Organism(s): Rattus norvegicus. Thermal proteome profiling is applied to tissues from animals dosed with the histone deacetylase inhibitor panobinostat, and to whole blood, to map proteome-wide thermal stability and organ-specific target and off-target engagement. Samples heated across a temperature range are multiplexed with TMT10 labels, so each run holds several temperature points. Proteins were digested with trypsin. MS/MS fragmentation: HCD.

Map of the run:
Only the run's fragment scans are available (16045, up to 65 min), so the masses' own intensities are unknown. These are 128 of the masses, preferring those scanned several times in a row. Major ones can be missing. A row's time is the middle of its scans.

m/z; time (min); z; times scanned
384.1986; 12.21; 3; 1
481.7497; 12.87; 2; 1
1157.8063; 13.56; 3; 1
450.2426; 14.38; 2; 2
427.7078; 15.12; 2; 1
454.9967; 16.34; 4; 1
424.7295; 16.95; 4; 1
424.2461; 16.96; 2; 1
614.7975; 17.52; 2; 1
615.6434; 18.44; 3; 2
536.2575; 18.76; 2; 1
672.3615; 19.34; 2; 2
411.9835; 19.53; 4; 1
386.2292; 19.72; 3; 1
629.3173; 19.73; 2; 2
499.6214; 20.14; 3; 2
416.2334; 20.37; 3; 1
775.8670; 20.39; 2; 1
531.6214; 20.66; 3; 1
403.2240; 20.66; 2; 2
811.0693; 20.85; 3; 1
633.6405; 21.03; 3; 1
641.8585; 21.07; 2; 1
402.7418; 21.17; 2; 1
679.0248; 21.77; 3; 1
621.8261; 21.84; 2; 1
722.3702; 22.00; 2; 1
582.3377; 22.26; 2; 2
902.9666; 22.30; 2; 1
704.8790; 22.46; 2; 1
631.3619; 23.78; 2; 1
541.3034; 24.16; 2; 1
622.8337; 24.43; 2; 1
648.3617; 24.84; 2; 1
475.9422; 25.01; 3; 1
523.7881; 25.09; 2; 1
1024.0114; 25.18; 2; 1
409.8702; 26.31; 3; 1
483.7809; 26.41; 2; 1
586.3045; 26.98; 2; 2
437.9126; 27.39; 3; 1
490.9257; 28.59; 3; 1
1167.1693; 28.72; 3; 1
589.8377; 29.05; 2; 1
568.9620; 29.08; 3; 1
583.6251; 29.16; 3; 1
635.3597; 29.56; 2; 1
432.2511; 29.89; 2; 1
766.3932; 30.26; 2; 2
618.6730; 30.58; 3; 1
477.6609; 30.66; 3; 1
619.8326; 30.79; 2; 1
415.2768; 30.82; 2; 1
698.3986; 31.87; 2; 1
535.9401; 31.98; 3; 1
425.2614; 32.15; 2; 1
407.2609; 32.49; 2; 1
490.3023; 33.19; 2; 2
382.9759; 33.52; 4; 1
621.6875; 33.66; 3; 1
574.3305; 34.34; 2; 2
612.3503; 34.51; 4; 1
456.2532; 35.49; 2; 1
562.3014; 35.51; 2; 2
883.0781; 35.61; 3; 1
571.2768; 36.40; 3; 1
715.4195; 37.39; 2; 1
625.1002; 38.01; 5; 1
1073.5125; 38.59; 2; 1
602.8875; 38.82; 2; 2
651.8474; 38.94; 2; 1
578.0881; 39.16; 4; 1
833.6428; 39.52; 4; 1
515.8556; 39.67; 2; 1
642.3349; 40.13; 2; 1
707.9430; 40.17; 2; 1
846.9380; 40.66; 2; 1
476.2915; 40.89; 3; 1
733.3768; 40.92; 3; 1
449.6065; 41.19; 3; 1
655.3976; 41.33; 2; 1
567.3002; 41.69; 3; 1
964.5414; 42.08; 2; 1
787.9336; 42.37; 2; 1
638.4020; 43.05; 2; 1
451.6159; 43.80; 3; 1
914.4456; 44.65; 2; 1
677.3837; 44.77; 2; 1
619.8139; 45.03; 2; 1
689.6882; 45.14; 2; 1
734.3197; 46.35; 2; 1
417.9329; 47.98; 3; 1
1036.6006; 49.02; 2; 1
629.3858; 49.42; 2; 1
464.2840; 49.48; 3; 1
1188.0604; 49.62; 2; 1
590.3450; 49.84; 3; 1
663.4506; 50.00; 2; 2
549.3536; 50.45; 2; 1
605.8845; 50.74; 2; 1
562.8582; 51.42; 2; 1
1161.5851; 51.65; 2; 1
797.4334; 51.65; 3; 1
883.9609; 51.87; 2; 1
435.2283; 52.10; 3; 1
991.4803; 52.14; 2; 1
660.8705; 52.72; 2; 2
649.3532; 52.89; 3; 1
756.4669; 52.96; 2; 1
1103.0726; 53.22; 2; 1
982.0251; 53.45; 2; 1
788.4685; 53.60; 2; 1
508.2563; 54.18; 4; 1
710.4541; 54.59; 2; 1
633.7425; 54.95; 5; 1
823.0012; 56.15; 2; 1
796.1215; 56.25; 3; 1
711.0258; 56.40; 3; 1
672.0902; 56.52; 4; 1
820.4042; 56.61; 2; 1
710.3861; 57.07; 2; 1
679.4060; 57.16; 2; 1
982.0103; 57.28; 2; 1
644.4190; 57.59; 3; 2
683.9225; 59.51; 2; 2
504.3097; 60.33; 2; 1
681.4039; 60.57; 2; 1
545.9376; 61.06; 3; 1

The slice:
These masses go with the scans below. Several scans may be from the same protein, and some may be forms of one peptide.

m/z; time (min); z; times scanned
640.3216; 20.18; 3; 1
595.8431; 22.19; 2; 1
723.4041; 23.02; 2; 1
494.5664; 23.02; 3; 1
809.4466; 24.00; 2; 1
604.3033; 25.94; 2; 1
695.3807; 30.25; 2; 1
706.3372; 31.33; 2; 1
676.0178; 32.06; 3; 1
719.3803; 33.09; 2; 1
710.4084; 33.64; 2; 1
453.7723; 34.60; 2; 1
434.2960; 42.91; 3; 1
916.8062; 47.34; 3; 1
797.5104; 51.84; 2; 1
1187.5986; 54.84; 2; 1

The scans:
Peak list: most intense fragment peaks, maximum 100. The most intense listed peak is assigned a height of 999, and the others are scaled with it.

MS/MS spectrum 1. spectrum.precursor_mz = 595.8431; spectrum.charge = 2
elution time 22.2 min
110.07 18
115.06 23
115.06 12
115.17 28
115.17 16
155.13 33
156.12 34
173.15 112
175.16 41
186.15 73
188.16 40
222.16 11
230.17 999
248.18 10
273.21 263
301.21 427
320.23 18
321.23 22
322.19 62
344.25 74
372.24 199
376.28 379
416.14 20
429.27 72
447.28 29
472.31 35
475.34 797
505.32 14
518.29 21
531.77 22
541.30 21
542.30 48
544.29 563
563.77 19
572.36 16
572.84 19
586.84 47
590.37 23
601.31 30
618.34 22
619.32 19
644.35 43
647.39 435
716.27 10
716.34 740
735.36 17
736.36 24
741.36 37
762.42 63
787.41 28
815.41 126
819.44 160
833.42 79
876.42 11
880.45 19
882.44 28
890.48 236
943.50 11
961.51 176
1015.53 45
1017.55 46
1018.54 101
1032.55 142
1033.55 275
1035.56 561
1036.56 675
Plausible peptides: {"(tmt)-AAGDGDVK(tmt)": "99%"}
Protein: Membrane-associated progesterone receptor component 2 (Pgrmc2, Q5XIU9)
Identified fragments:
- 230.17: whole tag
- 273.21: a1
- 301.21: b1
- 344.25: a2
- 372.24: b2
- 376.28: y1
- 429.27: b3
- 475.34: y2
- 544.29: b4
- 572.36: y3-H2O
- 586.84: precursor-H2O++
- 590.37: y3
- 601.31: b5
- 647.39: y4
- 716.34: b6
- 762.42: y5
- 787.41: a7
- 815.41: b7
- 819.44: y6
- 890.48: y7

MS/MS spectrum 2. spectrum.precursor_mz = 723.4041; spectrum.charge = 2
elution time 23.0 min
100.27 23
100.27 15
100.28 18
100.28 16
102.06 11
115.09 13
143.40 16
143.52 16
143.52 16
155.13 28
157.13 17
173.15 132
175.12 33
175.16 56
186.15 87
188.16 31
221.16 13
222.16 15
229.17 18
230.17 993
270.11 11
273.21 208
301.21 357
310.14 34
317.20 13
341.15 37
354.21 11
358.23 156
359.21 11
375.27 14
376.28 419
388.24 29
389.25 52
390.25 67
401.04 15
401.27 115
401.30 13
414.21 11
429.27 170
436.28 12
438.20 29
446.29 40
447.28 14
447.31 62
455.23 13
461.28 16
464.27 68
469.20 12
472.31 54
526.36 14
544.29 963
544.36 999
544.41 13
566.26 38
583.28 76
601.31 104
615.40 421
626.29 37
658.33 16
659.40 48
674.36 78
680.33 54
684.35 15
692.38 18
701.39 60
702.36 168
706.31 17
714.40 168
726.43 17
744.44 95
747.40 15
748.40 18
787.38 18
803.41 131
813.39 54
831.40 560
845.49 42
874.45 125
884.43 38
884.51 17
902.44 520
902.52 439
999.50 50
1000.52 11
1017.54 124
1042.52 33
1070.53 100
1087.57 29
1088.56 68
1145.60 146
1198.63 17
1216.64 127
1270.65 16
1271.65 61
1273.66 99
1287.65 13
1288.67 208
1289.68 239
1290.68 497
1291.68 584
Plausible peptides: {"(tmt)-AGADGTEAPAK(tmt)": "99%"}
Protein: Spliceosome RNA helicase Ddx39b (Ddx39b, Q63413)
Identified fragments:
- 102.06: E immonium
- 230.17: whole tag
- 273.21: a1
- 301.21: b1
- 358.23: b2
- 376.28: y1
- 401.27: a3
- 429.27: b3
- 447.31: y2
- 526.36: y3-H2O
- 544.29: b4
- 544.36: y3
- 601.31: b5
- 615.40: y4
- 674.36: a6
- 684.35: b6-H2O
- 702.36: b6
- 714.40: precursor-H2O++
- 726.43: y5-H2O
- 744.44: y5
- 803.41: a7
- 813.39: b7-H2O
- 831.40: b7
- 845.49: y6
- 874.45: a8
- 884.43: b8-H2O
- 884.51: y7-H2O
- 902.44: b8
- 902.52: y7
- 999.50: b9
- 1000.52: y8-NH3
- 1017.54: y8
- 1070.53: b10
- 1145.60: y10

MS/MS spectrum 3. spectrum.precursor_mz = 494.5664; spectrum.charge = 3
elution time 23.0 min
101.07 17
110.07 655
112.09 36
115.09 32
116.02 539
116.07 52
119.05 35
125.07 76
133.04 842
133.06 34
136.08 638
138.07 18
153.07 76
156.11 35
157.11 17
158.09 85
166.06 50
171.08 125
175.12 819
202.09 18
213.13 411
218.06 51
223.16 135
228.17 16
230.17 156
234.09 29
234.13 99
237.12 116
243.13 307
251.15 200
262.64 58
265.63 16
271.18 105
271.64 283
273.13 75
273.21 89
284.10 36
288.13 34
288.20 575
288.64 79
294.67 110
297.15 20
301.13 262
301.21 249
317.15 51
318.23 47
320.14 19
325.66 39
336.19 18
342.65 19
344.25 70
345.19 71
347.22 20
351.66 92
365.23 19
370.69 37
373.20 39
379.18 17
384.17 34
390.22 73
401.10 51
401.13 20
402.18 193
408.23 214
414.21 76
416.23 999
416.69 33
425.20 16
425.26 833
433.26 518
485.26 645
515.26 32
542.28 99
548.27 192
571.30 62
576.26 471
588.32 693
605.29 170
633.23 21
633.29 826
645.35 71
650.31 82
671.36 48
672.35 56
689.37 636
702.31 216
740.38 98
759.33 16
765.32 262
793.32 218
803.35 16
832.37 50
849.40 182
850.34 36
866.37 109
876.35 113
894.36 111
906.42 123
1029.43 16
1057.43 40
Plausible peptides: {"(tmt)-ADC(cam)GC(cam)TYHLR": "99%"}
Protein: F-box only protein 6 (Fbxo6, Q923V4)
Identified fragments:
- 110.07: H immonium
- 112.09: R-NH3 immonium
- 133.04: C(cam) immonium
- 136.08: Y immonium
- 157.11: y1-H2O
- 158.09: y1-NH3
- 175.12: y1
- 213.13: y3++
- 218.06: internal-C(cam)G
- 223.16: internal-HL-CO
- 230.17: whole tag
- 251.15: internal-HL
- 271.18: y2-NH3
- 273.13: internal-YH-CO
- 273.21: a1
- 288.20: y2
- 294.67: y4++
- 301.13: internal-YH
- 301.21: b1
- 336.19: y5-H2O++
- 345.19: y5++
- 384.17: internal-TYH-H2O
- 402.18: internal-TYH
- 408.23: y3-NH3
- 414.21: internal-YHL
- 416.23: b2
- 416.69: y6-NH3++
- 425.20: y6++
- 425.26: y3
- 515.26: internal-TYHL
- 548.27: a3
- 571.30: y4-NH3
- 576.26: b3
- 588.32: y4
- 605.29: a4
- 633.29: b4
- 671.36: y5-H2O
- 672.35: y5-NH3
- 689.37: y5
- 765.32: a5
- 793.32: b5
- 832.37: y6-NH3
- 849.40: y6
- 866.37: a6
- 876.35: b6-H2O
- 894.36: b6
- 906.42: y7
- 1029.43: a7
- 1057.43: b7

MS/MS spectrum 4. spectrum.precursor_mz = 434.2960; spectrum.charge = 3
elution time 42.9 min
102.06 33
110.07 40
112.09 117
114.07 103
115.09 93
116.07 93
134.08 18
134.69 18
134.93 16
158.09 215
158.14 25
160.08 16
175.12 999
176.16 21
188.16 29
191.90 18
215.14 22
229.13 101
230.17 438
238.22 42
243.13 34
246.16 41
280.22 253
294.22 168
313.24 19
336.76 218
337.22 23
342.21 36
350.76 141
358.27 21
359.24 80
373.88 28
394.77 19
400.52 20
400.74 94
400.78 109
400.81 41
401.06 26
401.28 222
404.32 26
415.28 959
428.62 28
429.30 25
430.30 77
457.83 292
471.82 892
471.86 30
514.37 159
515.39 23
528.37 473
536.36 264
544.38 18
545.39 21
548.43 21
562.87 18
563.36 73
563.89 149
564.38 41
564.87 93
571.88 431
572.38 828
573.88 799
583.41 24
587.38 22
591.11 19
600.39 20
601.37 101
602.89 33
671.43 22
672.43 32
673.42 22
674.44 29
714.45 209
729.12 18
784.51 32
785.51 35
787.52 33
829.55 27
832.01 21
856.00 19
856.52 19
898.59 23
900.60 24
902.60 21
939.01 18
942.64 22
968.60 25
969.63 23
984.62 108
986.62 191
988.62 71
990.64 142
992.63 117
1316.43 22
Plausible peptides: {"(tmt)-K(tmt)IELLAR": "95%"}
Protein: Sialate O-acetylesterase (Siae, P82450)
Identified fragments:
- 102.06: E immonium
- 112.09: R-NH3 immonium
- 158.09: y1-NH3
- 175.12: y1
- 215.14: internal-IE-CO
- 229.13: y2-NH3
- 230.17: whole tag
- 243.13: internal-IE
- 246.16: y2
- 294.22: b1++
- 342.21: y3-NH3
- 350.76: b2++
- 359.24: y3
- 415.28: b3++
- 471.82: b4++
- 528.37: b5++
- 563.89: b6++
- 601.37: y5
- 714.45: y6
- 829.55: b3
- 942.64: b4

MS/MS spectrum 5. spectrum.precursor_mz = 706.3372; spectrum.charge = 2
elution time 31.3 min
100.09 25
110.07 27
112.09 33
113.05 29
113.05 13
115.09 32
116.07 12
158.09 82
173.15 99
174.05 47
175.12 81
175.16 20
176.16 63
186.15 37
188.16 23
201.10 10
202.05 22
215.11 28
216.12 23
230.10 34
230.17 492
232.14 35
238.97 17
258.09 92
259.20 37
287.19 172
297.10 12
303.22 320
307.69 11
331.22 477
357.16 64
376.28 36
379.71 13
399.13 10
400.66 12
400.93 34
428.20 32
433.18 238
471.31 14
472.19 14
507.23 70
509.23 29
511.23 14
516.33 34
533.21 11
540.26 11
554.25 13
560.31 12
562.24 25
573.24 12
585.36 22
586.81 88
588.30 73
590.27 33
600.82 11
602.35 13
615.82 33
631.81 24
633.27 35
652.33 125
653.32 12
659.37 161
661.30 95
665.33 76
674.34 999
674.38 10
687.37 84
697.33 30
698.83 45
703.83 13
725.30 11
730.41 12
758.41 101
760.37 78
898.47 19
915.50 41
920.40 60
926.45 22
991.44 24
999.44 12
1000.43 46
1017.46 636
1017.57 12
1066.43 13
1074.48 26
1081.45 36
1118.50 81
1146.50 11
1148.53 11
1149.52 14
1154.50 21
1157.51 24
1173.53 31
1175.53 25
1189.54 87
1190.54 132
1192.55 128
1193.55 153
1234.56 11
Plausible peptides: no peptide assigned

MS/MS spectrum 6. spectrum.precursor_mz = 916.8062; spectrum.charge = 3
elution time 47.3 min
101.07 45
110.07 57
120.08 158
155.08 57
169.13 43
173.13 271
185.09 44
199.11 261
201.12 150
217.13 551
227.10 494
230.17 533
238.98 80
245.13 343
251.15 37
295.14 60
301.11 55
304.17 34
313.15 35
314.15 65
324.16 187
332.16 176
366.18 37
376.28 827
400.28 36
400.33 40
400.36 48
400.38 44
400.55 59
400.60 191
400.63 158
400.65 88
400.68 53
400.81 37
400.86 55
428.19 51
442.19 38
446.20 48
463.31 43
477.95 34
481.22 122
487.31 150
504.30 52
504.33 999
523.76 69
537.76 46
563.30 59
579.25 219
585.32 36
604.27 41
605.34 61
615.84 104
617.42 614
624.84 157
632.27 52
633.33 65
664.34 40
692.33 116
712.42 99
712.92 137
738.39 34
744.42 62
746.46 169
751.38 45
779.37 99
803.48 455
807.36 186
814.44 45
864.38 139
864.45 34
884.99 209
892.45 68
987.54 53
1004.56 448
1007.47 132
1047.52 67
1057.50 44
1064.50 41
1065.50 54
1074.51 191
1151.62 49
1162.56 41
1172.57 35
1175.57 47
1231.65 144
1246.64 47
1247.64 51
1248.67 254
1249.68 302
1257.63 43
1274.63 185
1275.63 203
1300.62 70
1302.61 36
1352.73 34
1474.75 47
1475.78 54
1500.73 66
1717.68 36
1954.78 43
Plausible peptides: {"VTPSQEHLDGPLPEPFSNGEIQK(tmt)": "99%"}
Protein: Na(+)/H(+) exchange regulatory cofactor NHE-RF1 (Nherf1, Q9JJ19)
Identified fragments:
- 101.07: Q immonium
- 110.07: H immonium
- 120.08: F immonium
- 155.08: internal-GP
- 173.13: a2
- 185.09: internal-PS
- 199.11: internal-TP
- 201.12: b2
- 217.13: internal-PF-CO
- 227.10: internal-PE
- 230.17: whole tag
- 245.13: internal-PF
- 251.15: internal-HL
- 295.14: internal-PSQ-H2O
- 301.11: internal-NGE
- 313.15: internal-PSQ
- 314.15: internal-PFS-H2O
- 324.16: internal-PEP
- 332.16: internal-PFS
- 366.18: internal-HLD
- 376.28: y1
- 442.19: internal-PSQE
- 446.20: internal-PFSN
- 487.31: y2-NH3
- 504.33: y2
- 579.25: internal-PSQEH
- 615.84: y9-H2O++
- 617.42: y3
- 624.84: y9++
- 632.27: internal-PFSNGE
- 692.33: internal-PSQEHL
- 746.46: y4
- 751.38: a7
- 779.37: b7
- 803.48: y5
- 864.45: a8
- 892.45: b8
- 987.54: y7-NH3
- 1004.56: y7
- 1007.47: b9
- 1057.50: b20-H2O++
- 1064.50: b10
- 1065.50: b10 isotope
- 1151.62: y8
- 1231.65: y9-NH3
- 1246.64: a12
- 1247.64: a12 isotope
- 1248.67: y9
- 1249.68: y9 isotope
- 1274.63: b12
- 1275.63: b12 isotope
- 1500.73: b14

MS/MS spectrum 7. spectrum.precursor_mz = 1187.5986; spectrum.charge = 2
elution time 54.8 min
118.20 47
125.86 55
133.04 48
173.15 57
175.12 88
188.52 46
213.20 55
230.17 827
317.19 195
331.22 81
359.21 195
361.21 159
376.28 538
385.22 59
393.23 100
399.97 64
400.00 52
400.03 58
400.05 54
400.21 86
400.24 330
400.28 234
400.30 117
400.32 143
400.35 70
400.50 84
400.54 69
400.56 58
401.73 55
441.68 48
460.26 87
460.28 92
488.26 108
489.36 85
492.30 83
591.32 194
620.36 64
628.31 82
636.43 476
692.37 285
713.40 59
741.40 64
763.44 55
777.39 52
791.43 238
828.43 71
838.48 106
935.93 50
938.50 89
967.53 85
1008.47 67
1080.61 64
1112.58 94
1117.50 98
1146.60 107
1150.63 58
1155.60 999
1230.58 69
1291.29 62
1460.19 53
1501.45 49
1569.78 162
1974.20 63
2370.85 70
Plausible peptides: {"(tmt)-EEM(ox)GISC(cam)ELLESDFLK(tmt)": "99%"}
Protein: Integrin subunit alpha 9 (Itga9, D3ZN51)
Identified fragments:
- 133.04: C(cam) immonium
- 230.17: whole tag
- 331.22: a1
- 359.21: b1
- 376.28: y1
- 460.26: a2
- 488.26: b2
- 489.36: y2
- 628.31: b4-CH4SO
- 636.43: y3
- 741.40: b5-CH4SO
- 828.43: b6-CH4SO
- 838.48: y5
- 967.53: y6
- 1080.61: y7
- 1117.50: b8-CH4SO
- 1155.60: precursor-CH4SO++
- 1569.78: y11

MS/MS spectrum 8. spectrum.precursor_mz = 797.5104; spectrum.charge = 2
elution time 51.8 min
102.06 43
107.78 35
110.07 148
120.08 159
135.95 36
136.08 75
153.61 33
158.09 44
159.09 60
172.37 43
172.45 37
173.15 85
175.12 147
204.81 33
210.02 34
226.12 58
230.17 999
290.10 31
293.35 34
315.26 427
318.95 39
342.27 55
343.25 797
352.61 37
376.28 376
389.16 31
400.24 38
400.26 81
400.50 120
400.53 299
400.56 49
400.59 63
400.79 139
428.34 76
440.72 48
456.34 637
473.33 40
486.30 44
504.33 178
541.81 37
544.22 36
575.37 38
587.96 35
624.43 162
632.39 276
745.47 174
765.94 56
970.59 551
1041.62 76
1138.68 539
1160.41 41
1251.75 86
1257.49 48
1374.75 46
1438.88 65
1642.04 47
Plausible peptides: {"(tmt)-ILPAPQLGAQK(tmt)": "99%"}
Protein: BCAS3 microtubule associated cell migration factor (Bcas3, A0A8I6A420)
Identified fragments:
- 226.12: internal-PQ
- 230.17: whole tag
- 315.26: a1
- 343.25: b1
- 376.28: y1
- 428.34: a2
- 456.34: b2
- 504.33: y2
- 575.37: y3
- 624.43: b4
- 632.39: y4
- 745.47: y5
- 970.59: y7
- 1041.62: y8
- 1138.68: y9
- 1251.75: y10

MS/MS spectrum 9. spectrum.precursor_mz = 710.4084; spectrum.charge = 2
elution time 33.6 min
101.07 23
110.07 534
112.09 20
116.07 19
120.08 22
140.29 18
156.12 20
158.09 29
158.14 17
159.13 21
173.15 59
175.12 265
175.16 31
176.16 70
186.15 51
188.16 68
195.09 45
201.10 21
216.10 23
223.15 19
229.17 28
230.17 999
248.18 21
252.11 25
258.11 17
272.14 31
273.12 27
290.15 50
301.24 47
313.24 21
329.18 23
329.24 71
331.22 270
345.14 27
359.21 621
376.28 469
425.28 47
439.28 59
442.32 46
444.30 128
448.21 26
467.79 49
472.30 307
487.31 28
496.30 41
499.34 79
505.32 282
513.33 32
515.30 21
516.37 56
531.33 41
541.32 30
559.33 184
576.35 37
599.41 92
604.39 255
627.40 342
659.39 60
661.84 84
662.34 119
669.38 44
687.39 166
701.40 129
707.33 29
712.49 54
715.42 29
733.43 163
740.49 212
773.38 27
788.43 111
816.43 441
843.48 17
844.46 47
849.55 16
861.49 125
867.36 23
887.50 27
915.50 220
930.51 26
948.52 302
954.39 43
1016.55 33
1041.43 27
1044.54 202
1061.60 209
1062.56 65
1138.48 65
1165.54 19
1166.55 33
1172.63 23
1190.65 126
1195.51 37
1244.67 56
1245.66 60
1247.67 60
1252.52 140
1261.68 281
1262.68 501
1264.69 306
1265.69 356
Plausible peptides: {"(tmt)-ELSQEVEK(tmt)": "98%"}
Protein: Filamin A interacting protein 1-like (Filip1l, D4A900)
Identified fragments:
- 101.07: Q immonium
- 216.10: internal-SQ
- 230.17: whole tag
- 258.11: internal-QE
- 329.18: internal-LSQ
- 331.22: a1
- 345.14: internal-SQE
- 359.21: b1
- 376.28: y1
- 444.30: a2
- 472.30: b2
- 487.31: y2-H2O
- 505.32: y2
- 531.33: a3
- 541.32: b3-H2O
- 559.33: b3
- 604.39: y3
- 659.39: a4
- 669.38: b4-H2O
- 687.39: b4
- 701.40: precursor-H2O++
- 715.42: y4-H2O
- 733.43: y4
- 788.43: a5
- 816.43: b5
- 843.48: y5-H2O
- 844.46: y5-NH3
- 861.49: y5
- 887.50: a6
- 915.50: b6
- 930.51: y6-H2O
- 948.52: y6
- 1016.55: a7
- 1044.54: b7
- 1061.60: y7

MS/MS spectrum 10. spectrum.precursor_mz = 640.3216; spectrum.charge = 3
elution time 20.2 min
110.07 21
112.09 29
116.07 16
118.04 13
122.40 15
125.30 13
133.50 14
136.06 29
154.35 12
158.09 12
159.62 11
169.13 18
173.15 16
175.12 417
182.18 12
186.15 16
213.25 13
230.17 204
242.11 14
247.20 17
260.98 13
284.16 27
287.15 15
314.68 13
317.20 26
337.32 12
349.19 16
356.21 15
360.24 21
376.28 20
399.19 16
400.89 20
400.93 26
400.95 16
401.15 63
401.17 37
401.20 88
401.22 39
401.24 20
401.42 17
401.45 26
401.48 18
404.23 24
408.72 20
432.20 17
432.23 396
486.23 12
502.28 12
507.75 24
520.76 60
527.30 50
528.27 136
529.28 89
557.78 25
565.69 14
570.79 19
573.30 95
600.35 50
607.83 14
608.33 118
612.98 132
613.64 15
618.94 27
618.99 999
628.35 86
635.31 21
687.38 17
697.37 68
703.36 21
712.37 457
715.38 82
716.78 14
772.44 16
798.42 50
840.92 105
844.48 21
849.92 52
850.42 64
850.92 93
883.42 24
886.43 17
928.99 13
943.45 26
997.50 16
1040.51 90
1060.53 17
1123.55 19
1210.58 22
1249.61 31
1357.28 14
Plausible peptides: {"(tmt)-SDPVSM(ox)PGSSRPVSDR": "99%"}
Protein: BCAS3 microtubule associated cell migration factor (Bcas3, A0A8I6A420)
Identified fragments:
- 112.09: R-NH3 immonium
- 158.09: y1-NH3
- 175.12: y1
- 230.17: whole tag
- 242.11: internal-PGS
- 284.16: internal-PVS
- 287.15: y5++
- 317.20: b1
- 399.19: internal-DPVS
- 404.23: a2
- 408.72: y7++
- 432.23: b2
- 520.76: y10-NH3++
- 529.28: b3
- 573.30: y5
- 600.35: a4
- 618.99: precursor-CH4SO+++
- 628.35: b4
- 687.38: a5
- 697.37: b5-H2O
- 712.37: y6-NH3
- 715.38: b5
- 798.42: y7-H2O
- 886.43: y8-NH3
- 943.45: y9-NH3
- 1040.51: y10-NH3

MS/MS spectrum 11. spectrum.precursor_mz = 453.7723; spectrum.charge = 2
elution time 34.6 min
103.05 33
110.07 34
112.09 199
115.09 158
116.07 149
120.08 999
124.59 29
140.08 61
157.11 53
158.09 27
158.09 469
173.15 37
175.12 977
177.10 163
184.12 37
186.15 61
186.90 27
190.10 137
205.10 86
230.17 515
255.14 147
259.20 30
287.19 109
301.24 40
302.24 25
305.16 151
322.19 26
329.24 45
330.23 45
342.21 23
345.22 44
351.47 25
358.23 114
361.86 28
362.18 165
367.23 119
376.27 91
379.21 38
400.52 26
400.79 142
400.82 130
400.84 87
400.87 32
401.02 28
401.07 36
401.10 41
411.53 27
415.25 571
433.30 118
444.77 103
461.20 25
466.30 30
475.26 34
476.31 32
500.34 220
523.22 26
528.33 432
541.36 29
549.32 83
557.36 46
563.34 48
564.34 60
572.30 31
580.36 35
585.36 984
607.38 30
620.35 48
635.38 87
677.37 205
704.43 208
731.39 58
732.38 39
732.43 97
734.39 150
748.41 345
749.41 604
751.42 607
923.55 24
Plausible peptides: {"(tmt)-GAGIGFR": "60%", "(tmt)-GAGLGFR": "35%"}
Mass alone cannot separate the I and L versions.
Protein: Sialate O-acetylesterase (Siae, P82450) (or a close relative)
Identified fragments for the leading candidate:
- 112.09: R-NH3 immonium
- 120.08: F immonium
- 157.11: y1-H2O
- 158.09: y1-NH3
- 175.12: y1
- 177.10: internal-GF-CO
- 205.10: internal-GF
- 230.17: whole tag
- 259.20: a1
- 287.19: b1
- 305.16: y2-NH3
- 322.19: y2
- 330.23: a2
- 358.23: b2
- 362.18: y3-NH3
- 379.21: y3
- 415.25: b3
- 444.77: precursor-H2O++
- 475.26: y4-NH3
- 500.34: a4
- 528.33: b4
- 549.32: y5
- 557.36: a5
- 585.36: b5
- 620.35: y6
- 704.43: a6
- 732.43: b6

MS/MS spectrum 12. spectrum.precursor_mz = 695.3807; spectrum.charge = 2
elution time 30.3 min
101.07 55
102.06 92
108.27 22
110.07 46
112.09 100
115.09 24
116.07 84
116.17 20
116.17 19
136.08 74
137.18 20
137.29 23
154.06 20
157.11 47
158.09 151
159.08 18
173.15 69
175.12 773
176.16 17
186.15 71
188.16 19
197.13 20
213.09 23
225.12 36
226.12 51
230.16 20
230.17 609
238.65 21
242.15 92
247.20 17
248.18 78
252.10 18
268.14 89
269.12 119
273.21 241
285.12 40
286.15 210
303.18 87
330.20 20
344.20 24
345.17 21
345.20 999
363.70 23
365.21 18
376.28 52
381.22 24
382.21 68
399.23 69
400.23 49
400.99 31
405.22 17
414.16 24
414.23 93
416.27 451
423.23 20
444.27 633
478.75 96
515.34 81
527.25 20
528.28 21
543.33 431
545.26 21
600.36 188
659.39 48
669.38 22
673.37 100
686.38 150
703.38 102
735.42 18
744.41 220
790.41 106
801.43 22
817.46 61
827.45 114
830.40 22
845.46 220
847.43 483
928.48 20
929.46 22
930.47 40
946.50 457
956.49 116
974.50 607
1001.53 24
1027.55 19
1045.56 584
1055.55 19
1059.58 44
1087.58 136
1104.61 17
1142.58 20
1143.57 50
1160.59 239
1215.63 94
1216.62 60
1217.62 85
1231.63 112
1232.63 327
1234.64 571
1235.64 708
Plausible peptides: {"(tmt)-DVVGSGTELQR": "99%"}
Protein: BCAS3 microtubule associated cell migration factor (Bcas3, A0A8I6A420)
Identified fragments:
- 101.07: Q immonium
- 102.06: E immonium
- 112.09: R-NH3 immonium
- 157.11: y1-H2O
- 158.09: y1-NH3
- 159.08: internal-GT
- 175.12: y1
- 230.17: whole tag
- 242.15: internal-LQ
- 286.15: y2-NH3
- 303.18: y2
- 345.20: b1
- 399.23: y3-NH3
- 416.27: y3
- 444.27: b2
- 515.34: a3
- 528.28: y4-NH3
- 543.33: b3
- 600.36: b4
- 669.38: b5-H2O
- 686.38: precursor-H2O++
- 703.38: y6
- 744.41: b6
- 790.41: y7
- 817.46: a7
- 827.45: b7-H2O
- 830.40: y8-NH3
- 845.46: b7
- 847.43: y8
- 928.48: y9-H2O
- 929.46: y9-NH3
- 946.50: y9
- 956.49: b8-H2O
- 974.50: b8
- 1027.55: y10-H2O
- 1045.56: y10
- 1059.58: a9
- 1087.58: b9
- 1215.63: b10

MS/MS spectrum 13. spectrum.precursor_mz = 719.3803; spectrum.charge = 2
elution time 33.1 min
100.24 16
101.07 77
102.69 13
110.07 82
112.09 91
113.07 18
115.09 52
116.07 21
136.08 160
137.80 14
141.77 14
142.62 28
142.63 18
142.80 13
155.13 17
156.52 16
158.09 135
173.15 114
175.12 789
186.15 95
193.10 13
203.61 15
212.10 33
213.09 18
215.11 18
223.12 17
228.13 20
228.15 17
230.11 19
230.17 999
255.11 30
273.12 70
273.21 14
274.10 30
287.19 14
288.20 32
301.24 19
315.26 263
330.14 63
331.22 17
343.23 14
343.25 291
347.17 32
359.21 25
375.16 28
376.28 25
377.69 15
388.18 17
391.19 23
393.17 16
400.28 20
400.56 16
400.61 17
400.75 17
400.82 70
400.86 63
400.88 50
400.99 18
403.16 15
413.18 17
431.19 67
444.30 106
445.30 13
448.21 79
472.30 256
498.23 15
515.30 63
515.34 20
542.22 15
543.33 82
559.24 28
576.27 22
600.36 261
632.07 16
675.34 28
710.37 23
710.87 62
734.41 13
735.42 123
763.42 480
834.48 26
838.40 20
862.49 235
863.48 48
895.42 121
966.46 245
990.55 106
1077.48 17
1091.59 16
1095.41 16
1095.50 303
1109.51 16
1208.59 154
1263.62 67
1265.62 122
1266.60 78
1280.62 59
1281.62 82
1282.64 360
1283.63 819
Plausible peptides: {"(tmt)-IEAGYVQTGDR": "99%"}
Protein: HBS1-like protein (Hbs1l, Q6AXM7)
Identified fragments:
- 101.07: Q immonium
- 112.09: R-NH3 immonium
- 136.08: Y immonium
- 158.09: y1-NH3
- 175.12: y1
- 212.10: internal-QT-H2O
- 228.13: internal-VQ
- 230.11: internal-QT
- 230.17: whole tag
- 273.12: y2-NH3
- 274.10: internal-TGD
- 315.26: a1
- 330.14: y3-NH3
- 343.25: b1
- 347.17: y3
- 391.19: internal-YVQ
- 431.19: y4-NH3
- 444.30: a2
- 448.21: y4
- 472.30: b2
- 515.34: a3
- 543.33: b3
- 559.24: y5-NH3
- 576.27: y5
- 600.36: b4
- 675.34: y6
- 710.37: precursor-H2O++
- 710.87: precursor-NH3++
- 735.42: a5
- 763.42: b5
- 838.40: y7
- 862.49: b6
- 895.42: y8
- 966.46: y9
- 990.55: b7
- 1091.59: b8
- 1095.50: y10

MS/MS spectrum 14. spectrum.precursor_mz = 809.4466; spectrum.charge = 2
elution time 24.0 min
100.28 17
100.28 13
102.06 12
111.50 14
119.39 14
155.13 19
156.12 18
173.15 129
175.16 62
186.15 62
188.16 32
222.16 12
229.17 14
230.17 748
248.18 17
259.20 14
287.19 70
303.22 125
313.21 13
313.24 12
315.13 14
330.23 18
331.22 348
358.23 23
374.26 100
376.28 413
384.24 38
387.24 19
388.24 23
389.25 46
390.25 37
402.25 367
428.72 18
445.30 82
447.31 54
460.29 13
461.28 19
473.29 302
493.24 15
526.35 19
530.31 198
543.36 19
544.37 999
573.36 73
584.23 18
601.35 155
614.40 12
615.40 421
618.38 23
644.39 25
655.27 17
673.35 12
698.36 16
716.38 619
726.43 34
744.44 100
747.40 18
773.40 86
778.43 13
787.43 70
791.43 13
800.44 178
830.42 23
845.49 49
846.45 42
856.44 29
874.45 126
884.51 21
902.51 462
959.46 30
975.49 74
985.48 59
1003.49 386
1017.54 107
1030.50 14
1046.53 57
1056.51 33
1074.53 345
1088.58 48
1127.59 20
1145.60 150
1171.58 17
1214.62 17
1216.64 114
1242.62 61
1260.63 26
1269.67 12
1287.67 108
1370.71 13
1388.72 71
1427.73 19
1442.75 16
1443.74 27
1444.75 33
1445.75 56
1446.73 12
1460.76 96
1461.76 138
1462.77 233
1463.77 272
Against scan 2, the neutral mass is about 172.09 Da heavier. The peaks in common include that scan's y2, y3, y4, y5, y6, y7, y8 and y10. Moved by the same mass: scan 2's b1 to 473.29 (b3 here), b2 to 530.31 (b4 here), b3 to 601.35 (b5 here), b4 to 716.38 (b6 here), b5 to 773.40 (b7 here).
Plausible peptides: {"(tmt)-TAAGADGTEAPAK(tmt)": "99%"}
Protein: Spliceosome RNA helicase Ddx39b (Ddx39b, Q63413)
Identified fragments:
- 102.06: E immonium
- 230.17: whole tag
- 303.22: a1
- 315.13: internal-AGAD
- 331.22: b1
- 374.26: a2
- 376.28: y1
- 384.24: b2-H2O
- 402.25: b2
- 445.30: a3
- 447.31: y2
- 473.29: b3
- 526.35: y3-H2O
- 530.31: b4
- 544.37: y3
- 573.36: a5
- 601.35: b5
- 615.40: y4
- 698.36: b6-H2O
- 716.38: b6
- 726.43: y5-H2O
- 744.44: y5
- 773.40: b7
- 800.44: precursor-H2O++
- 845.49: y6
- 846.45: a8
- 856.44: b8-H2O
- 874.45: b8
- 884.51: y7-H2O
- 902.51: y7
- 975.49: a9
- 985.48: b9-H2O
- 1003.49: b9
- 1017.54: y8
- 1046.53: a10
- 1056.51: b10-H2O
- 1074.53: b10
- 1088.58: y9
- 1127.59: y10-H2O
- 1145.60: y10
- 1171.58: b11
- 1214.62: a12
- 1216.64: y11
- 1242.62: b12
- 1269.67: y12-H2O
- 1287.67: y12

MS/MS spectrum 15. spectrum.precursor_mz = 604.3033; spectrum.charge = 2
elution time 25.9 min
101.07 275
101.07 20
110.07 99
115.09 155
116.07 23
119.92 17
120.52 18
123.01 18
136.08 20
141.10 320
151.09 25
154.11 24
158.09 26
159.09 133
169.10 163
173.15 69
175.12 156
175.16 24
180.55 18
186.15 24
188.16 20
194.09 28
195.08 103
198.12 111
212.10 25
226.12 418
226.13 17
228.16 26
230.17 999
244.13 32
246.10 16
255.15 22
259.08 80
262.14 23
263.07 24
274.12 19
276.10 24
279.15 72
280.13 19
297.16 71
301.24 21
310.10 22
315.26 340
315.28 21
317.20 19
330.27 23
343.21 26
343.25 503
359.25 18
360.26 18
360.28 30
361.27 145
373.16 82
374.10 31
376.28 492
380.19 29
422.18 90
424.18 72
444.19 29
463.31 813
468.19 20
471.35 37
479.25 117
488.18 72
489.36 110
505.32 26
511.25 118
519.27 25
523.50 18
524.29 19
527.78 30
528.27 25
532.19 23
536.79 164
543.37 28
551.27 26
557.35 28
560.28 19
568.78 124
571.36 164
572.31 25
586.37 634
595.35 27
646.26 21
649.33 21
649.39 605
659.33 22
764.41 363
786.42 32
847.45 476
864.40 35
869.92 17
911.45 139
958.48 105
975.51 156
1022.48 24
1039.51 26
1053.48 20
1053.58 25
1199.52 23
Plausible peptides: {"APQM(ox)DWSK(tmt)": "99%"}
Protein: Na(+)/H(+) exchange regulatory cofactor NHE-RF1 (Nherf1, Q9JJ19)
Identified fragments:
- 101.07: Q immonium
- 141.10: a2
- 151.09: b2-H2O
- 159.09: W immonium
- 169.10: b2
- 230.17: whole tag
- 279.15: b3-H2O
- 280.13: b3-NH3
- 297.16: b3
- 359.25: y1-NH3
- 373.16: internal-PQM(ox)
- 376.28: y1
- 380.19: b4-CH4SO
- 444.19: b4
- 463.31: y2
- 488.18: internal-PQM(ox)D
- 511.25: y6-H2O++
- 536.79: y7-CH4SO++
- 568.78: y7++
- 572.31: precursor-CH4SO++
- 649.39: y3
- 764.41: y4
- 847.45: y5-CH4SO
- 911.45: y5
- 975.51: y6-CH4SO
- 1022.48: y6-NH3
- 1039.51: y6

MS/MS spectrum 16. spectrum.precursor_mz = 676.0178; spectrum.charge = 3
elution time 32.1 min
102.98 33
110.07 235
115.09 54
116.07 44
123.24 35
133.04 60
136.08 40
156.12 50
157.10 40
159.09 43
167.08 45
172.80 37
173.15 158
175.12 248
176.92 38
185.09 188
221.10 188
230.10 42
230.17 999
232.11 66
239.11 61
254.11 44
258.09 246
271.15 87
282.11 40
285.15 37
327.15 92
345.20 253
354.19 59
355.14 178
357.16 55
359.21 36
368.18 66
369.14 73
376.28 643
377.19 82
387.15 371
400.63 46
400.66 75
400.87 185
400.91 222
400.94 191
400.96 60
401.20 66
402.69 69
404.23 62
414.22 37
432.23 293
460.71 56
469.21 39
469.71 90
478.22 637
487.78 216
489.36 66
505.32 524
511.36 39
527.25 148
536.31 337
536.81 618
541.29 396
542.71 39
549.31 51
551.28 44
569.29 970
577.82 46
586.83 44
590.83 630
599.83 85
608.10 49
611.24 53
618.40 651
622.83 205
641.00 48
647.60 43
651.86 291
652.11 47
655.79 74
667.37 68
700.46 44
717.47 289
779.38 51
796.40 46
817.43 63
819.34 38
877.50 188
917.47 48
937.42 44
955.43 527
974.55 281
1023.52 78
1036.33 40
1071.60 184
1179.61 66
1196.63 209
Plausible peptides: {"(tmt)-DSHPSSDPPC(cam)VIEK(tmt)": "99%"}
Protein: Retinoblastoma-like protein 2 (Rbl2, O55081)
Identified fragments:
- 110.07: H immonium
- 133.04: C(cam) immonium
- 157.10: internal-PS-CO
- 167.08: internal-PS-H2O
- 185.09: internal-PS
- 230.10: internal-PC(cam)-CO
- 230.17: whole tag
- 258.09: internal-PC(cam)
- 285.15: b3++
- 345.20: b1
- 355.14: internal-PPC(cam)
- 357.16: internal-PC(cam)V
- 368.18: b5-H2O++
- 376.28: y1
- 377.19: b5++
- 387.15: internal-PSSD
- 404.23: a2
- 414.22: b2-H2O
- 432.23: b2
- 469.21: b7-H2O++
- 478.22: b7++
- 487.78: y6++
- 505.32: y2
- 536.31: y7++
- 541.29: a3
- 551.28: b3-H2O
- 569.29: b3
- 618.40: y3
- 717.47: y4
- 877.50: y5
- 937.42: b7-H2O
- 955.43: b7
- 974.55: y6
- 1071.60: y7

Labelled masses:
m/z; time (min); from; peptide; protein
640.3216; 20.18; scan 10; (tmt)-SDPVSM(ox)PGSSRPVSDR; Bcas3
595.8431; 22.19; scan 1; (tmt)-AAGDGDVK(tmt); Pgrmc2
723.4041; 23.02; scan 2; (tmt)-AGADGTEAPAK(tmt); Ddx39b
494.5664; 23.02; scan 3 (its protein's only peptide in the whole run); (tmt)-ADC(cam)GC(cam)TYHLR; Fbxo6 (rests on one peptide)
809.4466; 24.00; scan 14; (tmt)-TAAGADGTEAPAK(tmt); Ddx39b
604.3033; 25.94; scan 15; APQM(ox)DWSK(tmt); Nherf1
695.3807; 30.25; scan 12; (tmt)-DVVGSGTELQR; Bcas3
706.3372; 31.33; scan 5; not assigned; -
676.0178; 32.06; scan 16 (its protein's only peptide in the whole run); (tmt)-DSHPSSDPPC(cam)VIEK(tmt); Rbl2 (rests on one peptide)
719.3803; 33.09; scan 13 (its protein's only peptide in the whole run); (tmt)-IEAGYVQTGDR; Hbs1l (rests on one peptide)
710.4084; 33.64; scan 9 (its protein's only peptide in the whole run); (tmt)-ELSQEVEK(tmt); Filip1l (rests on one peptide)
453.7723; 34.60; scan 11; (tmt)-GAGIGFR (I or L uncertain); Siae (or a close relative)
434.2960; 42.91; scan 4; (tmt)-K(tmt)IELLAR; Siae
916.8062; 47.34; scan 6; VTPSQEHLDGPLPEPFSNGEIQK(tmt); Nherf1
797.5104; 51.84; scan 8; (tmt)-ILPAPQLGAQK(tmt); Bcas3
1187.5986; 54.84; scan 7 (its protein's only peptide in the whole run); (tmt)-EEM(ox)GISC(cam)ELLESDFLK(tmt); Itga9 (rests on one peptide)

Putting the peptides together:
- Scans 2 and 14: 2 peptides of Spliceosome RNA helicase Ddx39b (Ddx39b, Q63413). These scans cover residues 20-32 of its 428 residues.
- Scans 4 and 11: 2 peptides of Sialate O-acetylesterase (Siae, P82450). These scans cover residues 21-27 and 438-444 of its 542 residues. 1 of the peptides could also come from a close relative.
- Scans 6 and 15: 2 peptides of Na(+)/H(+) exchange regulatory cofactor NHE-RF1 (Nherf1, Q9JJ19). These scans cover residues 241-263 and 341-348 of its 356 residues.
- Scans 8, 10 and 12: 3 peptides of BCAS3 microtubule associated cell migration factor (Bcas3, A0A8I6A420). These scans cover residues 128-138, 797-812 and 873-883 of its 928 residues.